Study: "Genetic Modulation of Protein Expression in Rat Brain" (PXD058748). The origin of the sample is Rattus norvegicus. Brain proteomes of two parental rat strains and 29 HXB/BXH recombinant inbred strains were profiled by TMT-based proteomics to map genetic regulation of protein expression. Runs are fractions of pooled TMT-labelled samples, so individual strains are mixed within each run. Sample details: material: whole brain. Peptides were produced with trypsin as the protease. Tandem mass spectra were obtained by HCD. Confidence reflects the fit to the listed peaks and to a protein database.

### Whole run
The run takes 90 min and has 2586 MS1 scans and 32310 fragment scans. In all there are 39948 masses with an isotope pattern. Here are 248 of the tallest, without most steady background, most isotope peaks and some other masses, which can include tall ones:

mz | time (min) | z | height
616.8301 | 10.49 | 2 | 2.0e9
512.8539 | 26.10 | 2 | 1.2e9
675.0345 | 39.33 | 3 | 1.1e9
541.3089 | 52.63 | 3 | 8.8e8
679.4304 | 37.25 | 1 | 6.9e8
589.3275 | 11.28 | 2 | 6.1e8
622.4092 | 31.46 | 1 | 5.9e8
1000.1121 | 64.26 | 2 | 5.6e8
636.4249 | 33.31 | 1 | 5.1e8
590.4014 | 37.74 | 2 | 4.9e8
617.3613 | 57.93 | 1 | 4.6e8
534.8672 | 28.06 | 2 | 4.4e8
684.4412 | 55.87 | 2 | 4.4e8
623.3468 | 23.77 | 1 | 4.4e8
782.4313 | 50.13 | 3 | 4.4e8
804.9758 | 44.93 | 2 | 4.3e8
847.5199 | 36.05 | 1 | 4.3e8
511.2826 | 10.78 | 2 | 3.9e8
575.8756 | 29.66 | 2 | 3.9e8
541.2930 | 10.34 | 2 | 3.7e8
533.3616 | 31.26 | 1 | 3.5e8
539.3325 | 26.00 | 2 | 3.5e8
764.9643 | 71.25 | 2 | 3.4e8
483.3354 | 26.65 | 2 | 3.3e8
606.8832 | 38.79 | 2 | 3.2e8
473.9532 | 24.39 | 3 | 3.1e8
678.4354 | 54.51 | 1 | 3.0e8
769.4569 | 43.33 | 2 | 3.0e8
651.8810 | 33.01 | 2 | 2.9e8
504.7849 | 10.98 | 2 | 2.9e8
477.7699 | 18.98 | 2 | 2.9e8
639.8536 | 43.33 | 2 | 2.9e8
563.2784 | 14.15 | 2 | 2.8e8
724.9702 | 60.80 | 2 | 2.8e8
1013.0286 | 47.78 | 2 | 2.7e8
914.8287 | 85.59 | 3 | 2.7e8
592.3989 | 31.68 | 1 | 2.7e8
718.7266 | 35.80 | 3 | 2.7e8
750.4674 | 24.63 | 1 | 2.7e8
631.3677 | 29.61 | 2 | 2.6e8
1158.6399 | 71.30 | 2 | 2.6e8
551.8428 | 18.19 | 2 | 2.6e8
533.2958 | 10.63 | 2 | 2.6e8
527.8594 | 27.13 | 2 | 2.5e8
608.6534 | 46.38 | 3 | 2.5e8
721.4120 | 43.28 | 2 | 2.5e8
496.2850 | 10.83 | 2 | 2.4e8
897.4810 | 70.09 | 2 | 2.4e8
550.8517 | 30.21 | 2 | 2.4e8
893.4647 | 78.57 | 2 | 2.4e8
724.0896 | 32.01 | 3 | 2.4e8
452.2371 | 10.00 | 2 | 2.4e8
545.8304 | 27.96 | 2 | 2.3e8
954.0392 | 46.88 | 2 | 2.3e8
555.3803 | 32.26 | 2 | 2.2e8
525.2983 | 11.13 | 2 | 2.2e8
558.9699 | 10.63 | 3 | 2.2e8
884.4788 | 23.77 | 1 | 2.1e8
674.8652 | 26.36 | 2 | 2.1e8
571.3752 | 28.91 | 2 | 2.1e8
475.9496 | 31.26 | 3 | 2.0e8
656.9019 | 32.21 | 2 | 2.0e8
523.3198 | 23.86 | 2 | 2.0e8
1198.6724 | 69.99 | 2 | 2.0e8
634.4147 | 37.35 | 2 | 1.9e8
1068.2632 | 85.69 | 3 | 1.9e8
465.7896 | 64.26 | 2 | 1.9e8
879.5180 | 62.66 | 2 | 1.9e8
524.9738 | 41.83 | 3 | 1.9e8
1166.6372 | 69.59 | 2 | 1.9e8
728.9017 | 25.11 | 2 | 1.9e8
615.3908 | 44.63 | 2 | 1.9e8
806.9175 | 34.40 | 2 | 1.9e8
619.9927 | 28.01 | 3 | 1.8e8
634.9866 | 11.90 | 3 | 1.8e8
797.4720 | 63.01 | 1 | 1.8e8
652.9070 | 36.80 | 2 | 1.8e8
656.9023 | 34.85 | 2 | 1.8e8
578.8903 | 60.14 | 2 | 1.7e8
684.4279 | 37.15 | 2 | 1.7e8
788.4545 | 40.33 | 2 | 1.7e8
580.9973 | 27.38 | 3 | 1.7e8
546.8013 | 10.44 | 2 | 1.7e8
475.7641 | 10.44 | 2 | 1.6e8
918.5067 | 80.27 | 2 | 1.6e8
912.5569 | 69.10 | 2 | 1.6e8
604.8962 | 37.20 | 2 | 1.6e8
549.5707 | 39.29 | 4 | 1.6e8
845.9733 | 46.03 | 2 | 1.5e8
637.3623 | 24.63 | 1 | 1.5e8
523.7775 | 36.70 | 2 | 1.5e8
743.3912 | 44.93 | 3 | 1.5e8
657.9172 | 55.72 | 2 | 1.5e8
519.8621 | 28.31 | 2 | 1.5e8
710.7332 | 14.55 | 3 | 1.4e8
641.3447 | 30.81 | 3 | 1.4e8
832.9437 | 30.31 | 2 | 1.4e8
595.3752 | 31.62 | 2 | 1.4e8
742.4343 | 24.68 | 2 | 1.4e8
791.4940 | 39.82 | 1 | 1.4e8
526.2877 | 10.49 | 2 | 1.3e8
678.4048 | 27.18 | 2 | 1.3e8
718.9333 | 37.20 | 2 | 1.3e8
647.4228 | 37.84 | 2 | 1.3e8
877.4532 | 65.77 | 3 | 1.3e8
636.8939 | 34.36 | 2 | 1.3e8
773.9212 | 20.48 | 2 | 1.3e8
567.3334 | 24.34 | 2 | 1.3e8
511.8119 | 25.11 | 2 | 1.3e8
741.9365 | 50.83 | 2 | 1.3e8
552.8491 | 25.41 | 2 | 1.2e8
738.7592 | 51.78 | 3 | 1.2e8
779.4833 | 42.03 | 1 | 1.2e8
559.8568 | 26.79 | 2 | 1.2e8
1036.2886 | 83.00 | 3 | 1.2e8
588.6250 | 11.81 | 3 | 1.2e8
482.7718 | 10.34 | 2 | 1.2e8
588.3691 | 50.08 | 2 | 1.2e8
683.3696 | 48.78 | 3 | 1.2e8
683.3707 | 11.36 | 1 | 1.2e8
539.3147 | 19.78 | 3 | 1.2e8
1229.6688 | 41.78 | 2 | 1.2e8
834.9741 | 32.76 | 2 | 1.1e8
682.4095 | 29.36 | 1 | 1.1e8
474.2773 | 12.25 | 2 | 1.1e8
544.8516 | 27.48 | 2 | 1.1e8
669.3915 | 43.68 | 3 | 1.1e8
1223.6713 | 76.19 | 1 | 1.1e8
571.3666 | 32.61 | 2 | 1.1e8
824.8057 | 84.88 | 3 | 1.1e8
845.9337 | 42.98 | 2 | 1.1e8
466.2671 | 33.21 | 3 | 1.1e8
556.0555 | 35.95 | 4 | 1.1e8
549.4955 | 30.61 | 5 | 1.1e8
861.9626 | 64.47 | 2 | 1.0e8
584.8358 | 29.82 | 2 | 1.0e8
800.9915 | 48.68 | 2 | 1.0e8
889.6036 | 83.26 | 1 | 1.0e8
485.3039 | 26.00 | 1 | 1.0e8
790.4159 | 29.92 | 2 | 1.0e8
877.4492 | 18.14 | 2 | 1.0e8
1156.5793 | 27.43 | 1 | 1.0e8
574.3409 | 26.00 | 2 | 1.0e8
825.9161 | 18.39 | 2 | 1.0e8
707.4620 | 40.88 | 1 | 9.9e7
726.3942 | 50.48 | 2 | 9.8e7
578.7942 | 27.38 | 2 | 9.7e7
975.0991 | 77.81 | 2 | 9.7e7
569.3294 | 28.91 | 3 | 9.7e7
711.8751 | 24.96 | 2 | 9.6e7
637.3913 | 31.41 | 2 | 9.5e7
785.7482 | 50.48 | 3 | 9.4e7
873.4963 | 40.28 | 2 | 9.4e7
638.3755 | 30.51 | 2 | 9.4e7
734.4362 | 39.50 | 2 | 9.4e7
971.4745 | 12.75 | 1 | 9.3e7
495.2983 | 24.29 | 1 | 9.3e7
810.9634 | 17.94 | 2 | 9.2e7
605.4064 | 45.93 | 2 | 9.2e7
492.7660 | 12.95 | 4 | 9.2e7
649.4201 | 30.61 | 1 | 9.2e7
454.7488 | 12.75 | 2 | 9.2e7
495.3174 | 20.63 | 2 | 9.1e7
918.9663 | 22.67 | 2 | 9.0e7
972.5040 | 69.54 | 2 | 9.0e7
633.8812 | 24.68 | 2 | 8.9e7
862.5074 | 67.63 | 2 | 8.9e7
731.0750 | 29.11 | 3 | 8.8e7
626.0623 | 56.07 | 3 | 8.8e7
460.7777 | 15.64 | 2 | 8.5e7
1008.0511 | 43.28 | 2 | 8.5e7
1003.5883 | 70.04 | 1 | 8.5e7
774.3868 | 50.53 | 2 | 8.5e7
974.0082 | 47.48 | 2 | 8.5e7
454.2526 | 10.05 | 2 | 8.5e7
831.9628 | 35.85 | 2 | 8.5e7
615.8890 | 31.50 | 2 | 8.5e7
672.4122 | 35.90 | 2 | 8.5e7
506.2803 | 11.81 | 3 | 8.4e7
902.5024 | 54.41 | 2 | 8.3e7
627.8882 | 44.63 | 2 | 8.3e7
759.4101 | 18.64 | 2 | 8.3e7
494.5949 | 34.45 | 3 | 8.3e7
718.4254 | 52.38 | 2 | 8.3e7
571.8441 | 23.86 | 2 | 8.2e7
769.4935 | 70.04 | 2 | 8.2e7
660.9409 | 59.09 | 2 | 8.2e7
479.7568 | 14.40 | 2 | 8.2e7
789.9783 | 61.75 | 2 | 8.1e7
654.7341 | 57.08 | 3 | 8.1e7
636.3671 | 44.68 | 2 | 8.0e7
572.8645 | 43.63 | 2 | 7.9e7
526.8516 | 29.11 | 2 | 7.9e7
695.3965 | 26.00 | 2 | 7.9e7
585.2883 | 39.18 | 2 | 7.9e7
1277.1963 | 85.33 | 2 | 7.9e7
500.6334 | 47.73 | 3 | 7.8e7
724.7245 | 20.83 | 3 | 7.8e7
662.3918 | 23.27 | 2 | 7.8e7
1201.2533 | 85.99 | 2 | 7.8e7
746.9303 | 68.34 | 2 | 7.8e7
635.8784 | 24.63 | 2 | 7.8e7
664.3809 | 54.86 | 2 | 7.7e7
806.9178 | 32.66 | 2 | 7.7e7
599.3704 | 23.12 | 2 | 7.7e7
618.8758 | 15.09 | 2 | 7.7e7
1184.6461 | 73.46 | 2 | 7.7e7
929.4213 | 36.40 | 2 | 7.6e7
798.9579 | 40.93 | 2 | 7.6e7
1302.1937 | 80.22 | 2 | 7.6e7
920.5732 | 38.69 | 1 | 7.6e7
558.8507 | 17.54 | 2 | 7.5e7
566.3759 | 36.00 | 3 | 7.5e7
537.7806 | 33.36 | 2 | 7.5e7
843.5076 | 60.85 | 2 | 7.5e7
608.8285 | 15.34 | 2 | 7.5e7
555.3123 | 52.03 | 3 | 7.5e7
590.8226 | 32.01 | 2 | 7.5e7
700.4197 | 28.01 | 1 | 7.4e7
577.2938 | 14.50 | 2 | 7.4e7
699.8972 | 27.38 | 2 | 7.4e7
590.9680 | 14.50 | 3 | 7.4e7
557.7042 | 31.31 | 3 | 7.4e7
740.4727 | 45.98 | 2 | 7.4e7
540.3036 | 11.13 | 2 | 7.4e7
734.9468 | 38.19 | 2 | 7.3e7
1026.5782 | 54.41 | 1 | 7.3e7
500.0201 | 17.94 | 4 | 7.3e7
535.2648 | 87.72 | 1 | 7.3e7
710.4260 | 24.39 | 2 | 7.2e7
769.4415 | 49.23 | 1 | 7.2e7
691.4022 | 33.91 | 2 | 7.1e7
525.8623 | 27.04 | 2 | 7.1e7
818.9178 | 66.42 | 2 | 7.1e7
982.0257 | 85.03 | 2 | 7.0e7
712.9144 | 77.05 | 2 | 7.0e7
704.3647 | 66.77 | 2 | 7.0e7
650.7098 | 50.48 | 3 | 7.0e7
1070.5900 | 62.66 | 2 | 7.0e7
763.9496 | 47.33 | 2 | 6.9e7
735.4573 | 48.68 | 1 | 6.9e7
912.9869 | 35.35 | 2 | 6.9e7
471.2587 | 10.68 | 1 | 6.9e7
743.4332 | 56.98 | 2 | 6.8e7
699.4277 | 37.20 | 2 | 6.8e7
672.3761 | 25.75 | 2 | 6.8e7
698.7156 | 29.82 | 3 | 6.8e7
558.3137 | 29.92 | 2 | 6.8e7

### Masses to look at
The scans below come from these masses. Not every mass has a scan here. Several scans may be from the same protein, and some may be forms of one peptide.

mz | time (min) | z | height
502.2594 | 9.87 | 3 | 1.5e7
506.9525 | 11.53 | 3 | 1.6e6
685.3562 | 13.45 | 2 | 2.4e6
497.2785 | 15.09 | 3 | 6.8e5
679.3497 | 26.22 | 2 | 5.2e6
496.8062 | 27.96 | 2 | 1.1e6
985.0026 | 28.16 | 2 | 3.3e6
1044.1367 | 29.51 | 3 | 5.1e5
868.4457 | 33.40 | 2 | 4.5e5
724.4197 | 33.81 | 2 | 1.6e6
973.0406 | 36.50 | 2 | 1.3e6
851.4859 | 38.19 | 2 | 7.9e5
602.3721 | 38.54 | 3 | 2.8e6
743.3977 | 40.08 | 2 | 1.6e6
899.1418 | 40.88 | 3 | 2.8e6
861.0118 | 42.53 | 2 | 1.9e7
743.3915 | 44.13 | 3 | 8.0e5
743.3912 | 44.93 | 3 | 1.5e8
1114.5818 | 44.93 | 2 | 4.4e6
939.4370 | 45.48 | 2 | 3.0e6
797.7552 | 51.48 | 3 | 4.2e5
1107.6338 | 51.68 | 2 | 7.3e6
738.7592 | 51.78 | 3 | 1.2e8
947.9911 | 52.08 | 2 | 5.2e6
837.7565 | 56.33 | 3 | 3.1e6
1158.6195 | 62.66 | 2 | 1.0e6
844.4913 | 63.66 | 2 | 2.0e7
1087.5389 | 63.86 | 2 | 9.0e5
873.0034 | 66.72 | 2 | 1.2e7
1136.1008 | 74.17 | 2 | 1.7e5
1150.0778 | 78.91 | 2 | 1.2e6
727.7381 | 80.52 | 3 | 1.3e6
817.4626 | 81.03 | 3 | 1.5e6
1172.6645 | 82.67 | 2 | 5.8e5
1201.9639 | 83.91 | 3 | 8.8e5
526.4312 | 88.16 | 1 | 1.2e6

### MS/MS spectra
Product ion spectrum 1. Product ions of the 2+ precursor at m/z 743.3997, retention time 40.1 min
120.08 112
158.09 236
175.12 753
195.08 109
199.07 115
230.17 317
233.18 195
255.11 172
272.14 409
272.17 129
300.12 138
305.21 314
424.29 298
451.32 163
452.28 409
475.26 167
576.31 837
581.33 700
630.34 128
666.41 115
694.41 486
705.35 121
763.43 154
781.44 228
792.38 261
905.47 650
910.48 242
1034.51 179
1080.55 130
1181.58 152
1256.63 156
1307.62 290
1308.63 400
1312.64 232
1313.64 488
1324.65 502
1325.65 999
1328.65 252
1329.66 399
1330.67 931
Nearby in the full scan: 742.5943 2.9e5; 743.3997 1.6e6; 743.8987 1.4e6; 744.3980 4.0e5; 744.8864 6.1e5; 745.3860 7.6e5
Fragment ions: 576.31 y5, 175.12 y1, 581.33 b2, 905.47 y8, 694.41 b3, 272.14 y2-NH3, 452.28 b1, 305.21 cleaved tag, 424.29 a1, 792.38 y7, 910.48 b5, 158.09 y1-NH3, 781.44 b4, 1034.51 y9, 475.26 y4, 763.43 b4-H2O, 1080.55 b7-H2O, 705.35 y6, 666.41 a3, 120.08 imm. F
ID: [+304.2071]-FEISETSVNR
Certainty: very strong
Protein: Ribosomal protein S6 kinase beta-1 (Rps6kb1, P67999)

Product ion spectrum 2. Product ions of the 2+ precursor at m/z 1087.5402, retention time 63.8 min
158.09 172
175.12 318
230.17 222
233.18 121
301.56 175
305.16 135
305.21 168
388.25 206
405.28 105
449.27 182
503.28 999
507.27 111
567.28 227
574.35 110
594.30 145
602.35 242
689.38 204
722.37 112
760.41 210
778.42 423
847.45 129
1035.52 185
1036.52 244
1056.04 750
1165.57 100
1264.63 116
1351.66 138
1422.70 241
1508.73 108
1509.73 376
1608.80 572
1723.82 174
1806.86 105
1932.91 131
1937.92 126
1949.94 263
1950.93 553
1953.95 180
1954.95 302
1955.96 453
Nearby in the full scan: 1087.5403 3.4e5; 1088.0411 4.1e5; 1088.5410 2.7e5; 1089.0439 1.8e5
Fragment ions: 503.28 b2-CH4SO, 778.42 y7, 175.12 y1, 602.35 b3-CH4SO, 567.28 b2, 760.41 y7-H2O, 689.38 y6-H2O, 1035.52 y9, 158.09 y1-NH3, 305.21 cleaved tag, 594.30 y5, 305.16 y2-NH3, 847.45 b6-CH4SO, 507.27 y4, 1508.73 y14
ID: [+304.2071]-M[+15.9949]DVSASVEQEALSNAFR
Certainty: strong
Protein: non-specific serine/threonine protein kinase (Ttbk1, A0A8I5ZQS3)

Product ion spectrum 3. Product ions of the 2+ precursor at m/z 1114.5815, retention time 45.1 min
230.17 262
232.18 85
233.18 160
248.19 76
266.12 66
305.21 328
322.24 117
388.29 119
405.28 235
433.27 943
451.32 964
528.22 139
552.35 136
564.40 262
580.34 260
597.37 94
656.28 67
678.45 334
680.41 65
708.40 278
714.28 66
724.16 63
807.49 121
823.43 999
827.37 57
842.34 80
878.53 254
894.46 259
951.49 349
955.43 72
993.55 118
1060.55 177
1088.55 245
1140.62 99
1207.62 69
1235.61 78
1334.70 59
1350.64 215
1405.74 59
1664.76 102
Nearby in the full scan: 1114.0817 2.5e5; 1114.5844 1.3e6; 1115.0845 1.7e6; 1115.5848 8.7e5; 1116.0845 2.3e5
Fragment ions: 823.43 b4, 451.32 y1, 433.27 b1, 951.49 b6, 678.45 y3, 305.21 cleaved tag, 708.40 b3, 564.40 y2, 580.34 b2, 894.46 b5, 878.53 y5, 1088.55 b7, 405.28 a1, 1350.64 b9, 1060.55 a7, 552.35 a2, 807.49 y4, 993.55 y6, 1664.76 b12, 1140.62 y7, 1235.61 b8, 1207.62 a8, 266.12 int. AGH, 680.41 a3, 1405.74 y10, 1334.70 y9
ID: [+304.2071]-QFQDAGHFDAENIK[+304.2071]
Certainty: very strong
Protein: Spectrin alpha chain, non-erythrocytic 1 (Sptan1, P16086)

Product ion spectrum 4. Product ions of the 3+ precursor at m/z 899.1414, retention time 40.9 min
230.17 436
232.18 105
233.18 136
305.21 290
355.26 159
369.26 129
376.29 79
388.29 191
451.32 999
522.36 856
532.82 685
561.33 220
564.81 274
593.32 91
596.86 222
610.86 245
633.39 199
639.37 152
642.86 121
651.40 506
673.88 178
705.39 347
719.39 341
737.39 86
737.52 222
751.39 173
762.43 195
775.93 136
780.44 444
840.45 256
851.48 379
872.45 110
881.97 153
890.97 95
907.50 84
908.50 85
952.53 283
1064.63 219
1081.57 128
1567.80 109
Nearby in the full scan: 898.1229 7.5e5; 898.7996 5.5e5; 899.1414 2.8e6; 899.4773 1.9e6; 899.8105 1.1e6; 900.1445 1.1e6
Fragment ions: 451.32 y1, 522.36 y2, 651.40 y3, 780.44 y4, 851.48 y5, 305.21 cleaved tag, 952.53 y6, 564.81 b4^2, 737.52 b1, 1064.63 b4-CH4SO, 633.39 y3-H2O, 762.43 y4-H2O, 751.39 b8^2, 369.26 b1^2, 1081.57 y7, 642.86 b6^2, 872.45 b10^2, 1567.80 y12, 593.32 b5^2
ID: [+304.2071]-K[+304.2071]M[+15.9949]EDGVGC[+57.0215]LETAEEAK[+304.2071]
Certainty: very strong
Protein: Myosin-9 (Myh9, Q62812)

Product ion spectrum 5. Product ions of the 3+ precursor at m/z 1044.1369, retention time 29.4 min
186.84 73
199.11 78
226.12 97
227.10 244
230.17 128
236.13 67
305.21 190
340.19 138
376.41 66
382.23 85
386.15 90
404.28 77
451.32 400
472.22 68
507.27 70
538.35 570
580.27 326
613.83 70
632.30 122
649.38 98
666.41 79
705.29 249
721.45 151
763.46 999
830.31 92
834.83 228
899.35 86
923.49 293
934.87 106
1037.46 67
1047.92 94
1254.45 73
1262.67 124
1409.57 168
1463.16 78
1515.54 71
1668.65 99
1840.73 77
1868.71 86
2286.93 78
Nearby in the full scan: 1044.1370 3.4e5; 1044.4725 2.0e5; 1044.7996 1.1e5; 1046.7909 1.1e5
Fragment ions: 763.46 y4, 538.35 y2, 451.32 y1, 580.27 b2, 923.49 y5, 705.29 b9^2, 227.10 int. PE, 834.83 b12^2, 305.21 cleaved tag, 1409.57 b9, 340.19 int. PEI, 1262.67 y8, 934.87 b14^2, 1668.65 b12, 649.38 y3-NH3, 226.12 int. PQ, 1047.92 b16^2, 386.15 int. C[+57.0215]PQ, 899.35 b13^2, 382.23 y4^2, 666.41 y3, 199.11 int. PE-CO, 1037.46 b6
ID: [+304.2071]-C[+57.0215]DGERDC[+57.0215]PDGSDEAPEIC[+57.0215]PQSK[+304.2071]
Certainty: very strong
Protein: Prolow-density lipoprotein receptor-related protein 1 (Lrp1, G3V928)

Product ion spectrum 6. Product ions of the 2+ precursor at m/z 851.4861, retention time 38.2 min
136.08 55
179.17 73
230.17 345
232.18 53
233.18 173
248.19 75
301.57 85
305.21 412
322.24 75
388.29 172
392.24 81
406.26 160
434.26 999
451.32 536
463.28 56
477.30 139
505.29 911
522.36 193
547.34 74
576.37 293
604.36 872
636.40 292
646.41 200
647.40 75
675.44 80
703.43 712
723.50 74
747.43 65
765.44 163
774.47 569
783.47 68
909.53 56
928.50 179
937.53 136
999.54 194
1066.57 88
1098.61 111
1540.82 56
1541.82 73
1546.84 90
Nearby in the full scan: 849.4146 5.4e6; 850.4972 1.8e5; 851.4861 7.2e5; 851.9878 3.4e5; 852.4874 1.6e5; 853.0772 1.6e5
Fragment ions: 434.26 b1, 505.29 b2, 604.36 b3, 703.43 b4, 774.47 b5, 451.32 y1, 305.21 cleaved tag, 576.37 a3, 636.40 y3, 999.54 y6, 522.36 y2, 928.50 y5, 765.44 y4, 406.26 a1, 477.30 a2, 937.53 b6, 1098.61 y7, 1066.57 b7, 675.44 a4, 747.43 y4-H2O, 909.53 a6, 136.08 imm. Y
ID: [+304.2071]-EAVVAYENAK[+304.2071]
Certainty: very strong
Protein: WD repeat-containing protein 19 (Wdr19, F1LV01)

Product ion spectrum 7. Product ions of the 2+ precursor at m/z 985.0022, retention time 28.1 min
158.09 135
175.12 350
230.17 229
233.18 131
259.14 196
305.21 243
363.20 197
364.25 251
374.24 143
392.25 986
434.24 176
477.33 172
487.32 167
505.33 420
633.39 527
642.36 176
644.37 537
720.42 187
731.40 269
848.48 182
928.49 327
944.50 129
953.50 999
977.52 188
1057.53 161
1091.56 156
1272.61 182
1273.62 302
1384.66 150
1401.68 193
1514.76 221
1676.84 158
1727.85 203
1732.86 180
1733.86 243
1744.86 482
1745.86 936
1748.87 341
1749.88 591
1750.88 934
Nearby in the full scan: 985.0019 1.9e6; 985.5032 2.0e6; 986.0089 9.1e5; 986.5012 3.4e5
Fragment ions: 392.25 b1, 644.37 y6, 633.39 b3, 505.33 b2, 175.12 y1, 928.49 y9-CH4SO, 731.40 y7, 364.25 a1, 305.21 cleaved tag, 363.20 y3, 259.14 y2-NH3, 977.52 b6, 720.42 b4, 848.48 b5, 1272.61 y12-CH4SO, 434.24 y4, 477.33 a2, 487.32 b2-H2O, 1057.53 y10-CH4SO, 1091.56 b7, 158.09 y1-NH3
ID: [+304.2071]-SLQSQENM[+15.9949]SPLASTR
Certainty: very strong
Protein: Endonuclease domain containing 1 (Endod1, D3ZIP8)

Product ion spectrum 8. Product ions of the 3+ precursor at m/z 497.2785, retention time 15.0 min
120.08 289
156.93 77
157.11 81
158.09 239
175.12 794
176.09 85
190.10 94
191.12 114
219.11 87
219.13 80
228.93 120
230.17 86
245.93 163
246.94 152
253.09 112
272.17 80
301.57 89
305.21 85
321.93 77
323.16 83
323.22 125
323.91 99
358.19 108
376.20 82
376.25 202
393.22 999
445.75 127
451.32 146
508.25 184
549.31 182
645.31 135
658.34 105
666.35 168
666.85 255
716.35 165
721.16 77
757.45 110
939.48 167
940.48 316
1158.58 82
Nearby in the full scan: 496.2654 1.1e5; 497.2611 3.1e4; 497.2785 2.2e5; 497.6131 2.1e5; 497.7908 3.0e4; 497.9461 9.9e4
Fragment ions: 393.22 y3, 175.12 y1, 120.08 imm. F, 158.09 y1-NH3, 376.25 b1, 508.25 y4, 549.31 b7^2, 716.35 y6, 645.31 y5, 323.22 b3^2, 191.12 int. AF-CO, 253.09 int. HD, 757.45 b4-NH3, 219.11 int. AF, 305.21 cleaved tag, 323.16 y5^2, 376.20 y3-NH3, 157.11 y1-H2O
ID: [+304.2071]-ALREAHDAFR
Certainty: very strong
Protein: Spectrin alpha chain, non-erythrocytic 1 (Sptan1, P16086)

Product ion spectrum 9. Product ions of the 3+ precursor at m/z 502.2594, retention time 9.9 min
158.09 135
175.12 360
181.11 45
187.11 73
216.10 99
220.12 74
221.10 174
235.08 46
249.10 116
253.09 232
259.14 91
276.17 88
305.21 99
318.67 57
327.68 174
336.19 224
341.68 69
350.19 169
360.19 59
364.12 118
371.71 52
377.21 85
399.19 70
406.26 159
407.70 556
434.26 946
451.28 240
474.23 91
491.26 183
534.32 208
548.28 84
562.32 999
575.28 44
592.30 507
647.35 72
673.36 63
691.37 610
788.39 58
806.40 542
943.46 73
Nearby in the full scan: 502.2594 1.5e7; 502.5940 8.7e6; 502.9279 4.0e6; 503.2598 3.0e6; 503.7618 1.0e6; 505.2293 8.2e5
Fragment ions: 562.32 b2, 434.26 b1, 691.37 y6, 407.70 b4^2, 806.40 y7, 592.30 y5, 175.12 y1, 253.09 int. HD, 534.32 a2, 491.26 y4, 350.19 b3^2, 406.26 a1, 158.09 y1-NH3, 216.10 int. TN, 305.21 cleaved tag, 259.14 y2-NH3, 474.23 y4-NH3, 276.17 y2, 377.21 y3, 943.46 y8, 399.19 b4-NH3^2, 341.68 b3-NH3^2, 673.36 y6-H2O, 360.19 y3-NH3, 788.39 y7-H2O, 575.28 y5-NH3
ID: [+304.2071]-EQHDVTNTTR
Certainty: very strong
Protein: E3 UFM1-protein ligase 1 (Ufl1, B2GV24)

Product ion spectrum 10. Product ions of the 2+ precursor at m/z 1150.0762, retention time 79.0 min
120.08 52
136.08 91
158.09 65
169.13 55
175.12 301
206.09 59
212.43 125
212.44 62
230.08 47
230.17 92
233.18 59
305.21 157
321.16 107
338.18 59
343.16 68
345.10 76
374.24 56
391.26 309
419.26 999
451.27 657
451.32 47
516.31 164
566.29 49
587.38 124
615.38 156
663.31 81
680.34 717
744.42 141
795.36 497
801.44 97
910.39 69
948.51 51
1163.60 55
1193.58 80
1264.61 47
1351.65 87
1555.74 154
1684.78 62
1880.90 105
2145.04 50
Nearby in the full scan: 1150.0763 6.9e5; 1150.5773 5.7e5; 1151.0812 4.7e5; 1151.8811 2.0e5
Fragment ions: 419.26 b1, 680.34 y5, 451.27 y3, 795.36 y6, 391.26 a1, 175.12 y1, 516.31 b2, 305.21 cleaved tag, 615.38 b3, 1555.74 y14, 744.42 b4, 587.38 a3, 321.16 y2-NH3, 1880.90 y17, 801.44 b5, 136.08 imm. Y, 1351.65 y12, 663.31 y5-NH3, 1193.58 y10, 345.10 int. DDN, 910.39 y7, 343.16 int. NDL, 158.09 y1-NH3, 1684.78 y15, 338.18 y2, 1163.60 b9, 120.08 imm. F, 948.51 b6, 566.29 y4, 230.08 int. DN, 1264.61 y11
ID: [+304.2071]-NPVEGFSAGLIDDNDLYR
Certainty: very strong
Protein: Ubiquitin-conjugating enzyme E2 G1 (Ube2g1, P62255)

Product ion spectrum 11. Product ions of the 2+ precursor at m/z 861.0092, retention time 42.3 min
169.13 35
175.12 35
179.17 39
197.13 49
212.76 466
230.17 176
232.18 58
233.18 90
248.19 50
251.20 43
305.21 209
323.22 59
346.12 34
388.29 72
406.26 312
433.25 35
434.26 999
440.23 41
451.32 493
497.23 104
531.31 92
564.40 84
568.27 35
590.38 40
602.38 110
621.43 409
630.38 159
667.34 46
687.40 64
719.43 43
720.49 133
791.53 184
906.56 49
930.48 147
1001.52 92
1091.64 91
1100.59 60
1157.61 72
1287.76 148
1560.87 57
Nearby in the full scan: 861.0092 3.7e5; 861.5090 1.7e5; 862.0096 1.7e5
Fragment ions: 434.26 b1, 451.32 y1, 621.43 y3, 406.26 a1, 305.21 cleaved tag, 791.53 y5, 630.38 b3, 1287.76 y10, 930.48 b6, 720.49 y4, 602.38 a3, 497.23 int. PVGQD, 531.31 b2, 1001.52 b7, 1091.64 y8, 564.40 y2, 1157.61 b9, 687.40 b4, 1100.59 b8, 197.13 int. PV, 906.56 y6, 169.13 int. PV-CO, 568.27 int. PVGQDA
ID: [+304.2071]-EPVGQDAVGLK[+304.2071]
Certainty: very strong
Protein: Neurogenic locus notch homolog protein 2 (Notch2, Q9QW30)

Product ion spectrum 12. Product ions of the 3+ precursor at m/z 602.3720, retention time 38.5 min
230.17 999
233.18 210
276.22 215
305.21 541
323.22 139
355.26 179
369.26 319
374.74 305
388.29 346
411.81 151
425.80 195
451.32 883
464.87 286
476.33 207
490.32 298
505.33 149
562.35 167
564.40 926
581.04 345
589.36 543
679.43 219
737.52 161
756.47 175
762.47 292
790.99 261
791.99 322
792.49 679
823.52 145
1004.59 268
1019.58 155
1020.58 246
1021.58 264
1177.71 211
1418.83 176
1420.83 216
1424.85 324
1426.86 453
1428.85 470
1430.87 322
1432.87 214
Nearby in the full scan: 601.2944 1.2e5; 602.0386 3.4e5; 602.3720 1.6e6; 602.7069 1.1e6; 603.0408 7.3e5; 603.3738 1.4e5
Fragment ions: 564.40 y2, 451.32 y1, 305.21 cleaved tag, 581.04 p-CH4SO^3, 369.26 b1^2, 490.32 b3^2, 762.47 y4-CH4SO, 1004.59 y6-CH4SO, 679.43 y3, 1177.71 b5-CH4SO, 425.80 b2^2, 737.52 b1
ID: [+304.2071]-K[+304.2071]LEM[+15.9949]DLK[+304.2071]
Certainty: very strong
Protein: Myosin-9 (Myh9, Q62812)

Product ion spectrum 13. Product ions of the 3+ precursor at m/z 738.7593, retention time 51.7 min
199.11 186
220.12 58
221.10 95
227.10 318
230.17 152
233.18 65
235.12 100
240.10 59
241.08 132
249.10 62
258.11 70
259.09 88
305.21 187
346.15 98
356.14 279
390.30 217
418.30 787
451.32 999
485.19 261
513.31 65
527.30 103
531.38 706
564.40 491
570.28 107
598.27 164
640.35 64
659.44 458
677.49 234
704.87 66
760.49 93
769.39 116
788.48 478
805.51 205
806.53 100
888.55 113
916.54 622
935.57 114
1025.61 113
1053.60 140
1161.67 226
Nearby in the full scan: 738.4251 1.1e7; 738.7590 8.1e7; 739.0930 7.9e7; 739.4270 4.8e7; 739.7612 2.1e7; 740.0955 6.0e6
Fragment ions: 451.32 y1, 418.30 b1, 531.38 b2, 916.54 b5, 564.40 y2, 788.48 b4, 659.44 b3, 227.10 int. PE, 356.14 int. PEE, 485.19 int. PEEE, 677.49 y3, 1161.67 y7, 390.30 a1, 305.21 cleaved tag, 199.11 int. PE-CO, 598.27 int. PEEEL, 1053.60 b6, 241.08 int. EE-H2O, 769.39 b10^2, 935.57 y5, 888.55 a5, 1025.61 a6, 527.30 b6^2, 235.12 int. HP, 806.53 y4, 760.49 a4, 259.09 int. EE, 258.11 int. QE, 704.87 b9^2, 640.35 b8^2, 240.10 int. QE-H2O
ID: [+304.2071]-LIQEQHPEEELIK[+304.2071]
Certainty: very strong
Protein: Spectrin alpha chain, non-erythrocytic 1 (Sptan1, P16086)

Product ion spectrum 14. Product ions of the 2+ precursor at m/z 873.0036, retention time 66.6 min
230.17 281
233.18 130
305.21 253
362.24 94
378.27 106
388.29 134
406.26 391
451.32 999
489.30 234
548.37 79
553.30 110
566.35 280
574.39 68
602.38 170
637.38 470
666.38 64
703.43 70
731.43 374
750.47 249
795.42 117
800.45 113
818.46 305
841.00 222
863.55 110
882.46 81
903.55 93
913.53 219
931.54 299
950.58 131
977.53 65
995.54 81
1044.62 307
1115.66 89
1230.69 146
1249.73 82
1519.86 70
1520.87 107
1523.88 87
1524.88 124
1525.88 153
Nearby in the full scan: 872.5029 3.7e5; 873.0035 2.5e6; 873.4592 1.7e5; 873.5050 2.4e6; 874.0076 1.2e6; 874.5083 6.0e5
Fragment ions: 451.32 y1, 637.38 y3, 406.26 b1, 731.43 b4-CH4SO, 1044.62 b7-CH4SO, 818.46 b5-CH4SO, 931.54 b6-CH4SO, 566.35 y2, 305.21 cleaved tag, 750.47 y4, 489.30 b2-CH4SO, 841.00 p-CH4SO^2, 602.38 b3-CH4SO, 1230.69 b9-CH4SO, 950.58 y6, 795.42 b4, 863.55 y5, 553.30 b2, 378.27 a1, 1115.66 b8-CH4SO, 995.54 b6, 882.46 b5, 977.53 b6-H2O, 666.38 b3
ID: [+304.2071]-TM[+15.9949]LESLIADK[+304.2071]
Certainty: very strong
Protein: Cytoplasmic FMR1-interacting protein (Cyfip2, A0A0G2JT63)

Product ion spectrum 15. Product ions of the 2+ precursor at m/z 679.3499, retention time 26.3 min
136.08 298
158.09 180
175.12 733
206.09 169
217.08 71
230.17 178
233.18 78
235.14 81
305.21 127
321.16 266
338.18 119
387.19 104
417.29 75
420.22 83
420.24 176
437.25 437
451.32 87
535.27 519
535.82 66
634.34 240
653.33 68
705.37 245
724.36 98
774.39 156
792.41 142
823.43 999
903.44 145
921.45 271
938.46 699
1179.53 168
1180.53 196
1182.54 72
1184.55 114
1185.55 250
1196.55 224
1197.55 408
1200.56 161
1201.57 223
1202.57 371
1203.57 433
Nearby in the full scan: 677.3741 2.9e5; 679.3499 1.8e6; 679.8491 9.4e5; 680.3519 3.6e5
Fragment ions: 823.43 y7, 175.12 y1, 938.46 y8, 535.27 b2, 437.25 y3, 136.08 imm. Y, 921.45 b6, 321.16 y2-NH3, 705.37 b4, 634.34 b3, 158.09 y1-NH3, 420.24 b1, 774.39 b5-H2O, 903.44 b6-H2O, 792.41 b5, 305.21 cleaved tag, 338.18 y2, 387.19 int. VASE, 724.36 y6, 420.22 y3-NH3, 217.08 int. SE, 653.33 y5
ID: [+304.2071]-DDVASEVYR
Certainty: very strong
Protein: GPI-anchor transamidase component PIGS (Pigs, Q5XI31)

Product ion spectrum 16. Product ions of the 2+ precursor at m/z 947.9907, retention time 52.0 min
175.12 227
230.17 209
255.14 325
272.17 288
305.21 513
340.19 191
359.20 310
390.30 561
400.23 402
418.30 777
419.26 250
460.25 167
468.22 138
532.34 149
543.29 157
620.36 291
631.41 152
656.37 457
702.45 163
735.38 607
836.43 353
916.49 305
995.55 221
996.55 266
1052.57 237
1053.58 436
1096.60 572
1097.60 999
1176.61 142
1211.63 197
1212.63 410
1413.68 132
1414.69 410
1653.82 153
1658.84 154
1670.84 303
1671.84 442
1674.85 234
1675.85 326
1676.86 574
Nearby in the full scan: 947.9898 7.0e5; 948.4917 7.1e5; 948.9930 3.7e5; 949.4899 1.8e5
Fragment ions: 418.30 b1, 735.38 b4, 1096.60 y10-CH4SO, 390.30 a1, 305.21 cleaved tag, 656.37 y6-CH4SO, 836.43 b5, 255.14 y2-NH3, 359.20 y3, 620.36 b3, 272.17 y2, 996.55 y9-CH4SO+i, 175.12 y1, 995.55 y9-CH4SO, 1211.63 y11-CH4SO, 340.19 int. PLE, 460.25 y4, 543.29 y5-CH4SO, 1413.68 y13-CH4SO
ID: [+304.2071]-ISDDTPLEIM[+15.9949]TSPR
Certainty: very strong
Protein: BCAS3 microtubule associated cell migration factor (Bcas3, A0A8I6GK77)

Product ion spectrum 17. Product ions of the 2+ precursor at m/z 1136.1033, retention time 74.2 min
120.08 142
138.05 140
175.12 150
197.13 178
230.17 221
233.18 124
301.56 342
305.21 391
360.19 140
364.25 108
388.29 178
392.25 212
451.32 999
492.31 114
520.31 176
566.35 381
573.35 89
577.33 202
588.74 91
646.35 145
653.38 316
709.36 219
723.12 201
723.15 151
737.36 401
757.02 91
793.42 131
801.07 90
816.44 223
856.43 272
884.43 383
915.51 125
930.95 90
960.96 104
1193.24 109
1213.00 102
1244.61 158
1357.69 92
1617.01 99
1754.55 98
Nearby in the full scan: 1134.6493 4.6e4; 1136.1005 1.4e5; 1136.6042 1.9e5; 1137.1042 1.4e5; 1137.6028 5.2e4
Fragment ions: 451.32 y1, 737.36 b4, 305.21 cleaved tag, 884.43 b5, 566.35 y2, 653.38 y3, 856.43 a5, 816.44 y4, 709.36 a4, 392.25 b1, 577.33 b3, 197.13 int. PV, 520.31 b2, 120.08 imm. F, 360.19 int. PVY, 915.51 y5, 492.31 a2, 364.25 a1
ID: [+304.2071]-SQGC[+57.0215]FPVYLVYSDK[+304.2071]
Certainty: very strong
Protein: Nischarin (Nisch, Q4G017)

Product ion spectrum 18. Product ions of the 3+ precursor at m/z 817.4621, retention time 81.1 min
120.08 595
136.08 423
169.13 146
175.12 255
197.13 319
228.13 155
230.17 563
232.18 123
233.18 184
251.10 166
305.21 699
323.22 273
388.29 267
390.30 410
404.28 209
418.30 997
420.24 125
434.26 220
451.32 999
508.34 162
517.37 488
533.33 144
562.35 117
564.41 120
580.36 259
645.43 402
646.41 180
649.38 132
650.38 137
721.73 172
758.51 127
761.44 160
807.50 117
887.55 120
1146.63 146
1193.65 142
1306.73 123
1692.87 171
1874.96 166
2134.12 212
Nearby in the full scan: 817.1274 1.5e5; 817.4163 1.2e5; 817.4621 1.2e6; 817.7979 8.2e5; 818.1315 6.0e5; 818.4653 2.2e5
Fragment ions: 451.32 y1, 418.30 b1, 305.21 cleaved tag, 517.37 b2, 390.30 a1, 645.43 b3, 580.36 y2, 1692.87 y11, 228.13 int. VQ, 1193.65 y7, 758.51 b4, 1306.73 y8, 887.55 b5, 807.50 y4, 562.35 y2-H2O
ID: [+304.2071]-IVQLEEQIEQEAREK[+304.2071]
Certainty: very strong
Protein: Myosin heavy chain 11 (Myh11, A0A8I5ZNN9)

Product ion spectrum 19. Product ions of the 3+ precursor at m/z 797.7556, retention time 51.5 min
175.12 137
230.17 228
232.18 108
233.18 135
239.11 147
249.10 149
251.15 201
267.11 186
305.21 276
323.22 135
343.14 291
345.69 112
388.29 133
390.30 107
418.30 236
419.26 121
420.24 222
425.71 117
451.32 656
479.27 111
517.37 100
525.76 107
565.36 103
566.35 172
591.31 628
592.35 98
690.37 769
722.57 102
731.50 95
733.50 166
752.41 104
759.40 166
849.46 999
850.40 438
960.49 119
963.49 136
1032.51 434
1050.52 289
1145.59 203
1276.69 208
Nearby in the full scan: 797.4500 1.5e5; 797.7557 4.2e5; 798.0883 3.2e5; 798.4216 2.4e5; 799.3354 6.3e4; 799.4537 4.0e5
Fragment ions: 849.46 y5, 690.37 b4, 451.32 y1, 591.31 b3, 850.40 b5, 1032.51 b7-H2O, 1050.52 b7, 305.21 cleaved tag, 1276.69 b9, 1145.59 b8-H2O, 251.15 int. LH, 267.11 int. HE, 566.35 y2, 249.10 int. HE-H2O, 239.11 int. HE-CO, 963.49 b6, 419.26 b1, 960.49 y6-H2O, 752.41 y4
ID: [+304.2071]-NGDVC[+57.0215]ISILHEPGEDK[+304.2071]
Certainty: very strong
Protein: Ubiquitin-conjugating enzyme E2 G1 (Ube2g1, P62255)

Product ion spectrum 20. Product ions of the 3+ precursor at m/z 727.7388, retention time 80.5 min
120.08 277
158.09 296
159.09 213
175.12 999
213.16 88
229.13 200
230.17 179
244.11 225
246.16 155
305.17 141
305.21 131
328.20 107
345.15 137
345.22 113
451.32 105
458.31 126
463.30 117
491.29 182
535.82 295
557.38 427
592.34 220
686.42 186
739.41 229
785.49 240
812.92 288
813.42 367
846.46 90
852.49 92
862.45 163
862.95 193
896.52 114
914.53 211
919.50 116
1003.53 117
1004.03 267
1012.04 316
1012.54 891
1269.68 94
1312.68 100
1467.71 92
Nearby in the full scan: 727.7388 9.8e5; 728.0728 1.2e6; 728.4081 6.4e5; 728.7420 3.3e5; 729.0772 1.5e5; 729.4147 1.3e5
Fragment ions: 175.12 y1, 557.38 y5, 813.42 b11^2+i, 158.09 y1-NH3, 535.82 y9^2, 812.92 b11^2, 120.08 imm. F, 785.49 y7, 739.41 b3, 592.34 b2, 159.09 imm. W, 914.53 y8, 229.13 y2-NH3, 862.95 b12^2+i, 686.42 y6, 491.29 b1, 862.45 b12^2, 246.16 y2, 305.21 cleaved tag, 458.31 y4, 463.30 a1, 896.52 y8-H2O, 345.22 y3, 328.20 y3-NH3, 1312.68 y12-NH3, 852.49 b4, 213.16 int. VL
ID: [+304.2071]-WTFLSGDREVEVLVAR
Certainty: very strong
Protein: Brevican core protein (Bcan, P55068)

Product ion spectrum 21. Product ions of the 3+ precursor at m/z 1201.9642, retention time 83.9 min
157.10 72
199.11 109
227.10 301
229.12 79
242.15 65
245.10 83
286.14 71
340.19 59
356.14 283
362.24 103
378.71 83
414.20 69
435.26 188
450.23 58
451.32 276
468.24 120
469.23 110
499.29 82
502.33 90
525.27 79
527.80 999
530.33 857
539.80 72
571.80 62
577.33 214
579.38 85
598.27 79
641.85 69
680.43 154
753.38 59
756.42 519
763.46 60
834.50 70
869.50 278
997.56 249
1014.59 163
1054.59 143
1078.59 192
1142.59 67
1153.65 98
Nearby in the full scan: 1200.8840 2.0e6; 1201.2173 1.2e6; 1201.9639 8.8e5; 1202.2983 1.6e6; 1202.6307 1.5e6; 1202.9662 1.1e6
Fragment ions: 530.33 b3, 756.42 b5, 227.10 int. PE, 356.14 int. PEE, 869.50 b6, 451.32 y1, 997.56 b7, 1078.59 y7-CH4SO, 680.43 y3, 1054.59 b8, 468.24 int. PELQ, 469.23 int. PEEL, 199.11 int. PE-CO, 362.24 b1, 1153.65 b9, 502.33 a3, 579.38 y2, 245.10 int. PM[+15.9949], 598.27 int. PEELE, 525.27 int. PELQG, 229.12 int. VE, 157.10 int. GV, 539.80 y7-CH4SO^2, 286.14 int. GVE, 834.50 y5-CH4SO, 414.20 int. QGVE, 1142.59 y7, 242.15 int. LQ, 571.80 y7^2, 763.46 y4-CH4SO, 340.19 int. PEL
ID: [+304.2071]-GPAPELQGVEVALAPEELELDPM[+15.9949]AM[+15.9949]TQK[+304.2071]
Certainty: strong
Protein: Splicing factor 3b, subunit 2 (Predicted), isoform CRA_a (Sf3b2, A6HZ38)

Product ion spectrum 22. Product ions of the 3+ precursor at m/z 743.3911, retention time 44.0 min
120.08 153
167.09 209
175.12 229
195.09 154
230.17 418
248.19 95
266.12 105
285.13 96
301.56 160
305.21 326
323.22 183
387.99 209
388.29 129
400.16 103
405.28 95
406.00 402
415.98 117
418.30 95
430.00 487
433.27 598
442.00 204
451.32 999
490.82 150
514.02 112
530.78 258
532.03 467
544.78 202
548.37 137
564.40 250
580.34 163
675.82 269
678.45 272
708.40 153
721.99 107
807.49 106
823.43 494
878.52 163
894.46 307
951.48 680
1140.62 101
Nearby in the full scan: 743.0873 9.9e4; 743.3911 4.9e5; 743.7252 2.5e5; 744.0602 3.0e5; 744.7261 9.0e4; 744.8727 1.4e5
Same neutral mass as scan 3, in a different charge state. Recurring here: that scan's b5, b6, y1, y2, y3, y4, y5 and y7.
Fragment ions: 451.32 y1, 951.48 b6, 433.27 b1, 823.43 b4, 305.21 cleaved tag, 894.46 b5, 678.45 y3, 675.82 b9^2, 564.40 y2, 167.09 int. GH-CO, 544.78 b7^2, 878.52 y5, 580.34 b2, 195.09 int. GH, 708.40 b3, 120.08 imm. F, 807.49 y4, 266.12 int. AGH, 400.16 int. HFD, 1140.62 y7, 285.13 int. HF, 405.28 a1
ID: [+304.2071]-QFQDAGHFDAENIK[+304.2071]
Certainty: very strong
Protein: Spectrin alpha chain, non-erythrocytic 1 (Sptan1, P16086)

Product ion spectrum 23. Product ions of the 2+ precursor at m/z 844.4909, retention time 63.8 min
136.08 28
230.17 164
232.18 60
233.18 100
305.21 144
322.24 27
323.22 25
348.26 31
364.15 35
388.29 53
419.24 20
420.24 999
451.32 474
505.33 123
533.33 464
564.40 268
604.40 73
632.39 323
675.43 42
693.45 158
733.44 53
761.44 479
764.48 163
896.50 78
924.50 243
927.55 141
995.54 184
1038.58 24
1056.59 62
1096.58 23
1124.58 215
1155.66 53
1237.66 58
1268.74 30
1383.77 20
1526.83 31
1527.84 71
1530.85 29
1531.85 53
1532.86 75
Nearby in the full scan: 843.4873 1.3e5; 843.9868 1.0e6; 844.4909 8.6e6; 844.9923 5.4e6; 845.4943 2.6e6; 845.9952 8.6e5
Fragment ions: 420.24 b1, 761.44 b4, 451.32 y1, 533.33 b2, 632.39 b3, 564.40 y2, 924.50 b5, 1124.58 b7, 995.54 b6, 764.48 y4, 693.45 y3, 305.21 cleaved tag, 927.55 y5, 505.33 a2, 896.50 a5, 604.40 a3, 1056.59 y6, 1237.66 b8, 1155.66 y7, 733.44 a4, 675.43 y3-H2O, 364.15 int. EYA, 1268.74 y8, 136.08 imm. Y, 1038.58 y6-H2O, 1096.58 a7
ID: [+304.2071]-DIVEYAELK[+304.2071]
Certainty: very strong
Protein: a variant or close relative of Cytoplasmic FMR1-interacting protein (Cyfip2, A0A0G2JT63)

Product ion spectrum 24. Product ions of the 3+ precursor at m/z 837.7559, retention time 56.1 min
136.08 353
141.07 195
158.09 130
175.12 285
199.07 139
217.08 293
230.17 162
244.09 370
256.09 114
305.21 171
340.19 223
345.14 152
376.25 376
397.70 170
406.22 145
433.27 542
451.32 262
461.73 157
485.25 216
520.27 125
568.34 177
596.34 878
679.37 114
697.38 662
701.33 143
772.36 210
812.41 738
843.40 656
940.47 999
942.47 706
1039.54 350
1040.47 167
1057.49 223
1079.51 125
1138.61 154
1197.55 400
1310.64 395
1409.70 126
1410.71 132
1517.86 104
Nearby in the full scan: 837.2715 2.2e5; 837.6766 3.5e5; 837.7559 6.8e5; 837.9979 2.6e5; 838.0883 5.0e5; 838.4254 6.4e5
Fragment ions: 596.34 b3, 812.41 b5, 697.38 b4, 136.08 imm. Y, 175.12 y1, 568.34 a3, 305.21 cleaved tag, 158.09 y1-NH3, 679.37 b4-H2O
ID: [+304.2071]-SFGTDFVILEDSIC[+57.0215]YERR
Certainty: weak
Protein: Dpy-19 like C-mannosyltransferase 3 (Dpy19l3, D4A9G5), if the peptide is right
Likely interfering peptide: [+304.2071]-AGYTDQVVIGM[+15.9949]DVAASEFYR/3 at m/z 838.09, with 433.27 b2, 485.25 y3, 701.33 y5, 772.36 y6, 843.40 y7, 940.47 b6, 942.47 y8, 1039.54 b7, 1057.49 y9, 1138.61 b8

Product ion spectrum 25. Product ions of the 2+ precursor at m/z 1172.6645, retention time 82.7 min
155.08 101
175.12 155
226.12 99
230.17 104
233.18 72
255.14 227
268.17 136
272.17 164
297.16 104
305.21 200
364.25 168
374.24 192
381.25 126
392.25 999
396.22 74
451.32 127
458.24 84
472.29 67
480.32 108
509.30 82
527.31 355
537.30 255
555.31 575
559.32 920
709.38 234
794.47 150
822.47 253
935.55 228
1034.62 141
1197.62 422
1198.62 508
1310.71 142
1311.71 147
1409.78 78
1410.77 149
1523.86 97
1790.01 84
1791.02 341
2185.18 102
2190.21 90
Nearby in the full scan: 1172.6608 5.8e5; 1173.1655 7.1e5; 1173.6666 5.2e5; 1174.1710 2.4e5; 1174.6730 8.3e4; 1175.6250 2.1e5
Fragment ions: 392.25 b1, 559.32 y5, 555.31 b2, 1198.62 y11+i, 1197.62 y11, 527.31 a2, 537.30 b2-H2O, 822.47 b5, 709.38 b4, 935.55 b6, 255.14 y2-NH3, 305.21 cleaved tag, 364.25 a1, 272.17 y2, 175.12 y1, 794.47 a5, 1311.71 y12+i, 1310.71 y12, 1034.62 b7, 268.17 int. PGL, 381.25 int. PGLL, 480.32 int. PGLLV, 297.16 int. PQA, 155.08 int. PG, 226.12 int. PQ, 1790.01 y17, 1409.78 y13, 396.22 int. PQAV, 472.29 y4
ID: [+304.2071]-SYPGLLVIPQAVQDSSLPR
Certainty: very strong
Protein: SET binding factor 2 (Sbf2, A0A8I6A009)

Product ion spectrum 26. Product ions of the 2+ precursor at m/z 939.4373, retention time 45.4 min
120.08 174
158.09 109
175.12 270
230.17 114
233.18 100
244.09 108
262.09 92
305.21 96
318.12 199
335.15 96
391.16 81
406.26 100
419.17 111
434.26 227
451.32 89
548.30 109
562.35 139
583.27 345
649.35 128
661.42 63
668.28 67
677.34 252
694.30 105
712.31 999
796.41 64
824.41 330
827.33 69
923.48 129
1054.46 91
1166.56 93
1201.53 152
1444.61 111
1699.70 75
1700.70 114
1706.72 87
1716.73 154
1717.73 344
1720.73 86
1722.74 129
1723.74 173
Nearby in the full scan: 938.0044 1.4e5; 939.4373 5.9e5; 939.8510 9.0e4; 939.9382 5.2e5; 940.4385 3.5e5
Fragment ions: 712.31 y5, 583.27 y4, 824.41 b4, 175.12 y1, 677.34 b3, 434.26 b1, 318.12 y2-NH3, 120.08 imm. F, 1201.53 y9, 923.48 b5, 649.35 a3, 419.17 y3-NH3, 1444.61 y11, 548.30 b2, 158.09 y1-NH3, 244.09 int. NE, 694.30 y5-H2O, 406.26 a1, 305.21 cleaved tag, 335.15 y2, 1166.56 b7, 262.09 int. TC[+57.0215], 1054.46 y8, 391.16 int. NEF, 827.33 y6, 796.41 a4
ID: [+304.2071]-ENEFVQDEFTC[+57.0215]R
Certainty: very strong
Protein: Metabotropic glutamate receptor 1 (Grm1, P23385)

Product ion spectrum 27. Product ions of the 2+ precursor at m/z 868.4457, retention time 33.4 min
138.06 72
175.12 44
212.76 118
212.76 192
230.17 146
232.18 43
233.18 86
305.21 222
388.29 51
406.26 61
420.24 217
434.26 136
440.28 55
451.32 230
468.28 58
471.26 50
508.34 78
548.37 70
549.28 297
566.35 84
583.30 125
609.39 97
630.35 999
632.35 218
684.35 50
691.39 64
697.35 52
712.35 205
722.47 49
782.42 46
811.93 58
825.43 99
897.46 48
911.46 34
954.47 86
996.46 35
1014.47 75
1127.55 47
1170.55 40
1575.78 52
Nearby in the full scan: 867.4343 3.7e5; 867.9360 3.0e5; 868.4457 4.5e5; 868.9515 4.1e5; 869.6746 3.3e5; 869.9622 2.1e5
Fragment ions: 549.28 b2, 451.32 y1, 305.21 cleaved tag, 712.35 b3, 434.26 b1, 825.43 b4, 954.47 b5, 566.35 y2, 406.26 a1, 684.35 a3, 782.42 y4, 1170.55 b7, 911.46 y5
ID: [+304.2071]-EDYIETDDK[+304.2071]
Certainty: very strong
Protein: Serine/threonine-protein kinase LMTK2 (Lmtk2, D3ZBH5)

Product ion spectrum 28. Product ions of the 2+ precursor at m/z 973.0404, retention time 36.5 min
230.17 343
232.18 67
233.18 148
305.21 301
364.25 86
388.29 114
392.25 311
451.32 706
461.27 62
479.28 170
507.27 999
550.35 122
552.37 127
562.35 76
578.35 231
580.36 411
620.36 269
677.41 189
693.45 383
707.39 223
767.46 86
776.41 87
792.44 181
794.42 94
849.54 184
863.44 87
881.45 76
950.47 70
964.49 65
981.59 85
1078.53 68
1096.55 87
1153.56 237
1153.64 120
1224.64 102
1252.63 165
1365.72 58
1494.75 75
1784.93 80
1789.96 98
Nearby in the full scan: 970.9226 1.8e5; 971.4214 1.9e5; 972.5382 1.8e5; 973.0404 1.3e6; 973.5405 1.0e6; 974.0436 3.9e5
Fragment ions: 507.27 b2, 451.32 y1, 580.36 y2, 693.45 y3, 392.25 b1, 305.21 cleaved tag, 620.36 b3, 1153.56 b9, 707.39 b4, 849.54 y5, 479.28 a2, 1252.63 b10, 1224.64 a10, 794.42 b5, 1096.55 b8, 776.41 b5-H2O, 863.44 b6-H2O, 364.25 a1, 881.45 b6, 562.35 y2-H2O, 1494.75 b12, 950.47 b7-H2O, 1078.53 b8-H2O, 1365.72 b11
ID: [+304.2071]-SDISSSSQGVIEK[+304.2071]
Certainty: very strong
Protein: Nuclear receptor coactivator (Ncoa1, A0A8I6GLM3)

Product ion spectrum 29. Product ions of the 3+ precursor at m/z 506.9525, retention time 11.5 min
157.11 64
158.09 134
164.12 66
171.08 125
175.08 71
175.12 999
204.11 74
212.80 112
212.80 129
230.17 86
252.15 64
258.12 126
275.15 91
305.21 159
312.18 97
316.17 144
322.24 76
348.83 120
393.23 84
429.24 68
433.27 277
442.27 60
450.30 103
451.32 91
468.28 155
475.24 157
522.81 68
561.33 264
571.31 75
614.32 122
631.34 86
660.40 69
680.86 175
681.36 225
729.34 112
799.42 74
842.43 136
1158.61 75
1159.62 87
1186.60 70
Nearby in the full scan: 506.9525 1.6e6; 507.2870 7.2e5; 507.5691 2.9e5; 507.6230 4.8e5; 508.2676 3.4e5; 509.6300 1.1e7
Fragment ions: 175.12 y1, 433.27 b1, 561.33 b2, 305.21 cleaved tag, 475.24 y3, 316.17 y4^2, 842.43 y6-NH3, 158.09 y1-NH3, 614.32 y4-NH3, 729.34 y5-NH3, 312.18 y2, 631.34 y4, 660.40 b3, 522.81 b6^2, 157.11 y1-H2O
ID: [+304.2071]-QQVLDRYHR
Certainty: very strong
Protein: Spectrin alpha chain, non-erythrocytic 1 (Sptan1, P16086)

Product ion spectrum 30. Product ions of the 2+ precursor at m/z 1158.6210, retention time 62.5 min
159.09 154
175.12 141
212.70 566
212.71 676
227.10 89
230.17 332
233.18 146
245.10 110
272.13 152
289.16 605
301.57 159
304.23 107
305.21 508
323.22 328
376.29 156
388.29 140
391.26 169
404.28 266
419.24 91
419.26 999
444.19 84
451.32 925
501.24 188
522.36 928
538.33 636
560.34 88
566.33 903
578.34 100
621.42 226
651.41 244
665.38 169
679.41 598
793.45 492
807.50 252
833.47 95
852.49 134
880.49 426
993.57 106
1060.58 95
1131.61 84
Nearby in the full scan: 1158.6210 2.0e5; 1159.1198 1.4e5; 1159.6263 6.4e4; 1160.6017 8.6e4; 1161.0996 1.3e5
Fragment ions: 419.26 b1, 522.36 y2, 451.32 y1, 566.33 b2, 538.33 a2, 679.41 b3, 305.21 cleaved tag, 793.45 b4, 880.49 b5, 807.50 y4, 651.41 a3, 621.42 y3, 391.26 a1, 159.09 imm. W, 852.49 a5, 245.10 int. PM[+15.9949], 993.57 y6, 1060.58 b7-CH4SO, 1131.61 b8-CH4SO, 444.19 int. PM[+15.9949]AQ
ID: [+304.2071]-NFINSPM[+15.9949]AQADWVAK[+304.2071]
Certainty: very strong
Protein: Myosin heavy chain 11 (Myh11, A0A8I5ZNN9)

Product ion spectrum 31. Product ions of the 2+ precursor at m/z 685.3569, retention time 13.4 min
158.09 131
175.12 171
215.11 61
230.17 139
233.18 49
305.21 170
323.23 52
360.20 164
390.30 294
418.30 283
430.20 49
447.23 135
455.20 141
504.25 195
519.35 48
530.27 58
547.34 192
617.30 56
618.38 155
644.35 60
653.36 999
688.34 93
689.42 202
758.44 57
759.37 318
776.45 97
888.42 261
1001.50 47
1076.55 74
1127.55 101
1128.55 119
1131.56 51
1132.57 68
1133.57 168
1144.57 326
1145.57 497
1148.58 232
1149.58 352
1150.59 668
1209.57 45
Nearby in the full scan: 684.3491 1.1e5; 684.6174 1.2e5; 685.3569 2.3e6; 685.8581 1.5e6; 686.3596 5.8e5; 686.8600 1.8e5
Fragment ions: 653.36 p-CH4SO^2, 759.37 y9-CH4SO, 390.30 a1, 418.30 b1, 888.42 y10-CH4SO, 689.42 b4, 547.34 b2, 175.12 y1, 305.21 cleaved tag, 360.20 y4, 618.38 b3, 447.23 y5, 158.09 y1-NH3, 776.45 b5, 688.34 y8-CH4SO, 215.11 y2-NH3, 530.27 y6-CH4SO, 758.44 b5-H2O, 617.30 y7-CH4SO, 430.20 y5-NH3, 519.35 a2
ID: [+304.2071]-IEAASM[+15.9949]SGAGR
Certainty: very strong
Protein: Prolow-density lipoprotein receptor-related protein 1 (Lrp1, G3V928)

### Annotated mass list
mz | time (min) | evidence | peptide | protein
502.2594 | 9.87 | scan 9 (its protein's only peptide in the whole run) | [+304.2071]-EQHDVTNTTR | Ufl1 (rests on one peptide)
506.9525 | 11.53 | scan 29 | [+304.2071]-QQVLDRYHR | Sptan1
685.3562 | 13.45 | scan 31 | [+304.2071]-IEAASM[+15.9949]SGAGR | Lrp1
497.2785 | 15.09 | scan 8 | [+304.2071]-ALREAHDAFR | Sptan1
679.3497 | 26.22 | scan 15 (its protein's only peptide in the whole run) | [+304.2071]-DDVASEVYR | Pigs (rests on one peptide)
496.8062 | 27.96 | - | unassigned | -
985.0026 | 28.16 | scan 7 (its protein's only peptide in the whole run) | [+304.2071]-SLQSQENM[+15.9949]SPLASTR | Endod1 (rests on one peptide)
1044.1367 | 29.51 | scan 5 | [+304.2071]-C[+57.0215]DGERDC[+57.0215]PDGSDEAPEIC[+57.0215]PQSK[+304.2071] | Lrp1
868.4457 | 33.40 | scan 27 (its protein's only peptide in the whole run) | [+304.2071]-EDYIETDDK[+304.2071] | Lmtk2 (rests on one peptide)
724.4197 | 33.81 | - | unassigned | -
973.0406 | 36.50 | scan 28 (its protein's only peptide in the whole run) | [+304.2071]-SDISSSSQGVIEK[+304.2071] | Ncoa1 (rests on one peptide)
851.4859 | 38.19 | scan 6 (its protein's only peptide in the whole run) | [+304.2071]-EAVVAYENAK[+304.2071] | Wdr19 (rests on one peptide)
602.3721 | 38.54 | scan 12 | [+304.2071]-K[+304.2071]LEM[+15.9949]DLK[+304.2071] | Myh9
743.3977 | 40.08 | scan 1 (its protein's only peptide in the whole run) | [+304.2071]-FEISETSVNR | Rps6kb1 (rests on one peptide)
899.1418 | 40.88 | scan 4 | [+304.2071]-K[+304.2071]M[+15.9949]EDGVGC[+57.0215]LETAEEAK[+304.2071] | Myh9
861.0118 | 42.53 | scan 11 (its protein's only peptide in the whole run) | [+304.2071]-EPVGQDAVGLK[+304.2071] | Notch2 (rests on one peptide)
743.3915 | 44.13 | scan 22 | [+304.2071]-QFQDAGHFDAENIK[+304.2071] | Sptan1
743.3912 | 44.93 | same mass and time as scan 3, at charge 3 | [+304.2071]-QFQDAGHFDAENIK[+304.2071] | Sptan1
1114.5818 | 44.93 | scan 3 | [+304.2071]-QFQDAGHFDAENIK[+304.2071] | Sptan1
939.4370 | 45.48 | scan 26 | [+304.2071]-ENEFVQDEFTC[+57.0215]R | Grm1
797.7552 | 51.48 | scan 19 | [+304.2071]-NGDVC[+57.0215]ISILHEPGEDK[+304.2071] | Ube2g1
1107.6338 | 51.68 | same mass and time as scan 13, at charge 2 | [+304.2071]-LIQEQHPEEELIK[+304.2071] | Sptan1
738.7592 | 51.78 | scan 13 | [+304.2071]-LIQEQHPEEELIK[+304.2071] | Sptan1
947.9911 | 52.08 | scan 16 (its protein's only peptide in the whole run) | [+304.2071]-ISDDTPLEIM[+15.9949]TSPR | Bcas3 (rests on one peptide)
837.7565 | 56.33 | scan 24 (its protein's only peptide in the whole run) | [+304.2071]-SFGTDFVILEDSIC[+57.0215]YERR (uncertain) | Dpy19l3, if the peptide is right (rests on one peptide)
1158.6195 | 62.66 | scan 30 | [+304.2071]-NFINSPM[+15.9949]AQADWVAK[+304.2071] | Myh11
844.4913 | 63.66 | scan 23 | [+304.2071]-DIVEYAELK[+304.2071] | a variant or close relative of Cyfip2
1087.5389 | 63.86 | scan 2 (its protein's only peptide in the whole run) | [+304.2071]-M[+15.9949]DVSASVEQEALSNAFR | Ttbk1 (rests on one peptide)
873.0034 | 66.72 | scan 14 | [+304.2071]-TM[+15.9949]LESLIADK[+304.2071] | Cyfip2
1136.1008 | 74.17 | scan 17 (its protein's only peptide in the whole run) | [+304.2071]-SQGC[+57.0215]FPVYLVYSDK[+304.2071] | Nisch (rests on one peptide)
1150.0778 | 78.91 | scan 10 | [+304.2071]-NPVEGFSAGLIDDNDLYR | Ube2g1
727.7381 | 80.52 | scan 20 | [+304.2071]-WTFLSGDREVEVLVAR | Bcan
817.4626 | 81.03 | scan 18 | [+304.2071]-IVQLEEQIEQEAREK[+304.2071] | Myh11
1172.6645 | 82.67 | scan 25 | [+304.2071]-SYPGLLVIPQAVQDSSLPR | Sbf2
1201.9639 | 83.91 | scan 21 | [+304.2071]-GPAPELQGVEVALAPEELELDPM[+15.9949]AM[+15.9949]TQK[+304.2071] | Sf3b2
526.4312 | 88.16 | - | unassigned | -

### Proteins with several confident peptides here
- Scans 3, 8, 13, 22 and 29: 4 peptides of Spectrin alpha chain, non-erythrocytic 1 (Sptan1, P16086). These scans cover residues 20-28, 215-227, 743-756 and 2128-2137 of its 2472 residues.
- Scans 4 and 12: 2 peptides of Myosin-9 (Myh9, Q62812). These scans cover residues 1373-1388 and 1615-1621 of its 1961 residues.
- Scans 5 and 31: 2 peptides of Prolow-density lipoprotein receptor-related protein 1 (Lrp1, G3V928). These scans cover residues 48-69 and 1414-1424 of its 4545 residues.
- Scans 10 and 19: 2 peptides of Ubiquitin-conjugating enzyme E2 G1 (Ube2g1, P62255). These scans cover residues 20-37 and 86-101 of its 170 residues.
- Scans 14 and 23: 2 peptides of Cytoplasmic FMR1-interacting protein (Cyfip2, A0A0G2JT63) or of its close relatives.
- Scans 18 and 30: 2 peptides of Myosin heavy chain 11 (Myh11, A0A8I5ZNN9). These scans cover residues 19-33 and 1830-1844 of its 1980 residues.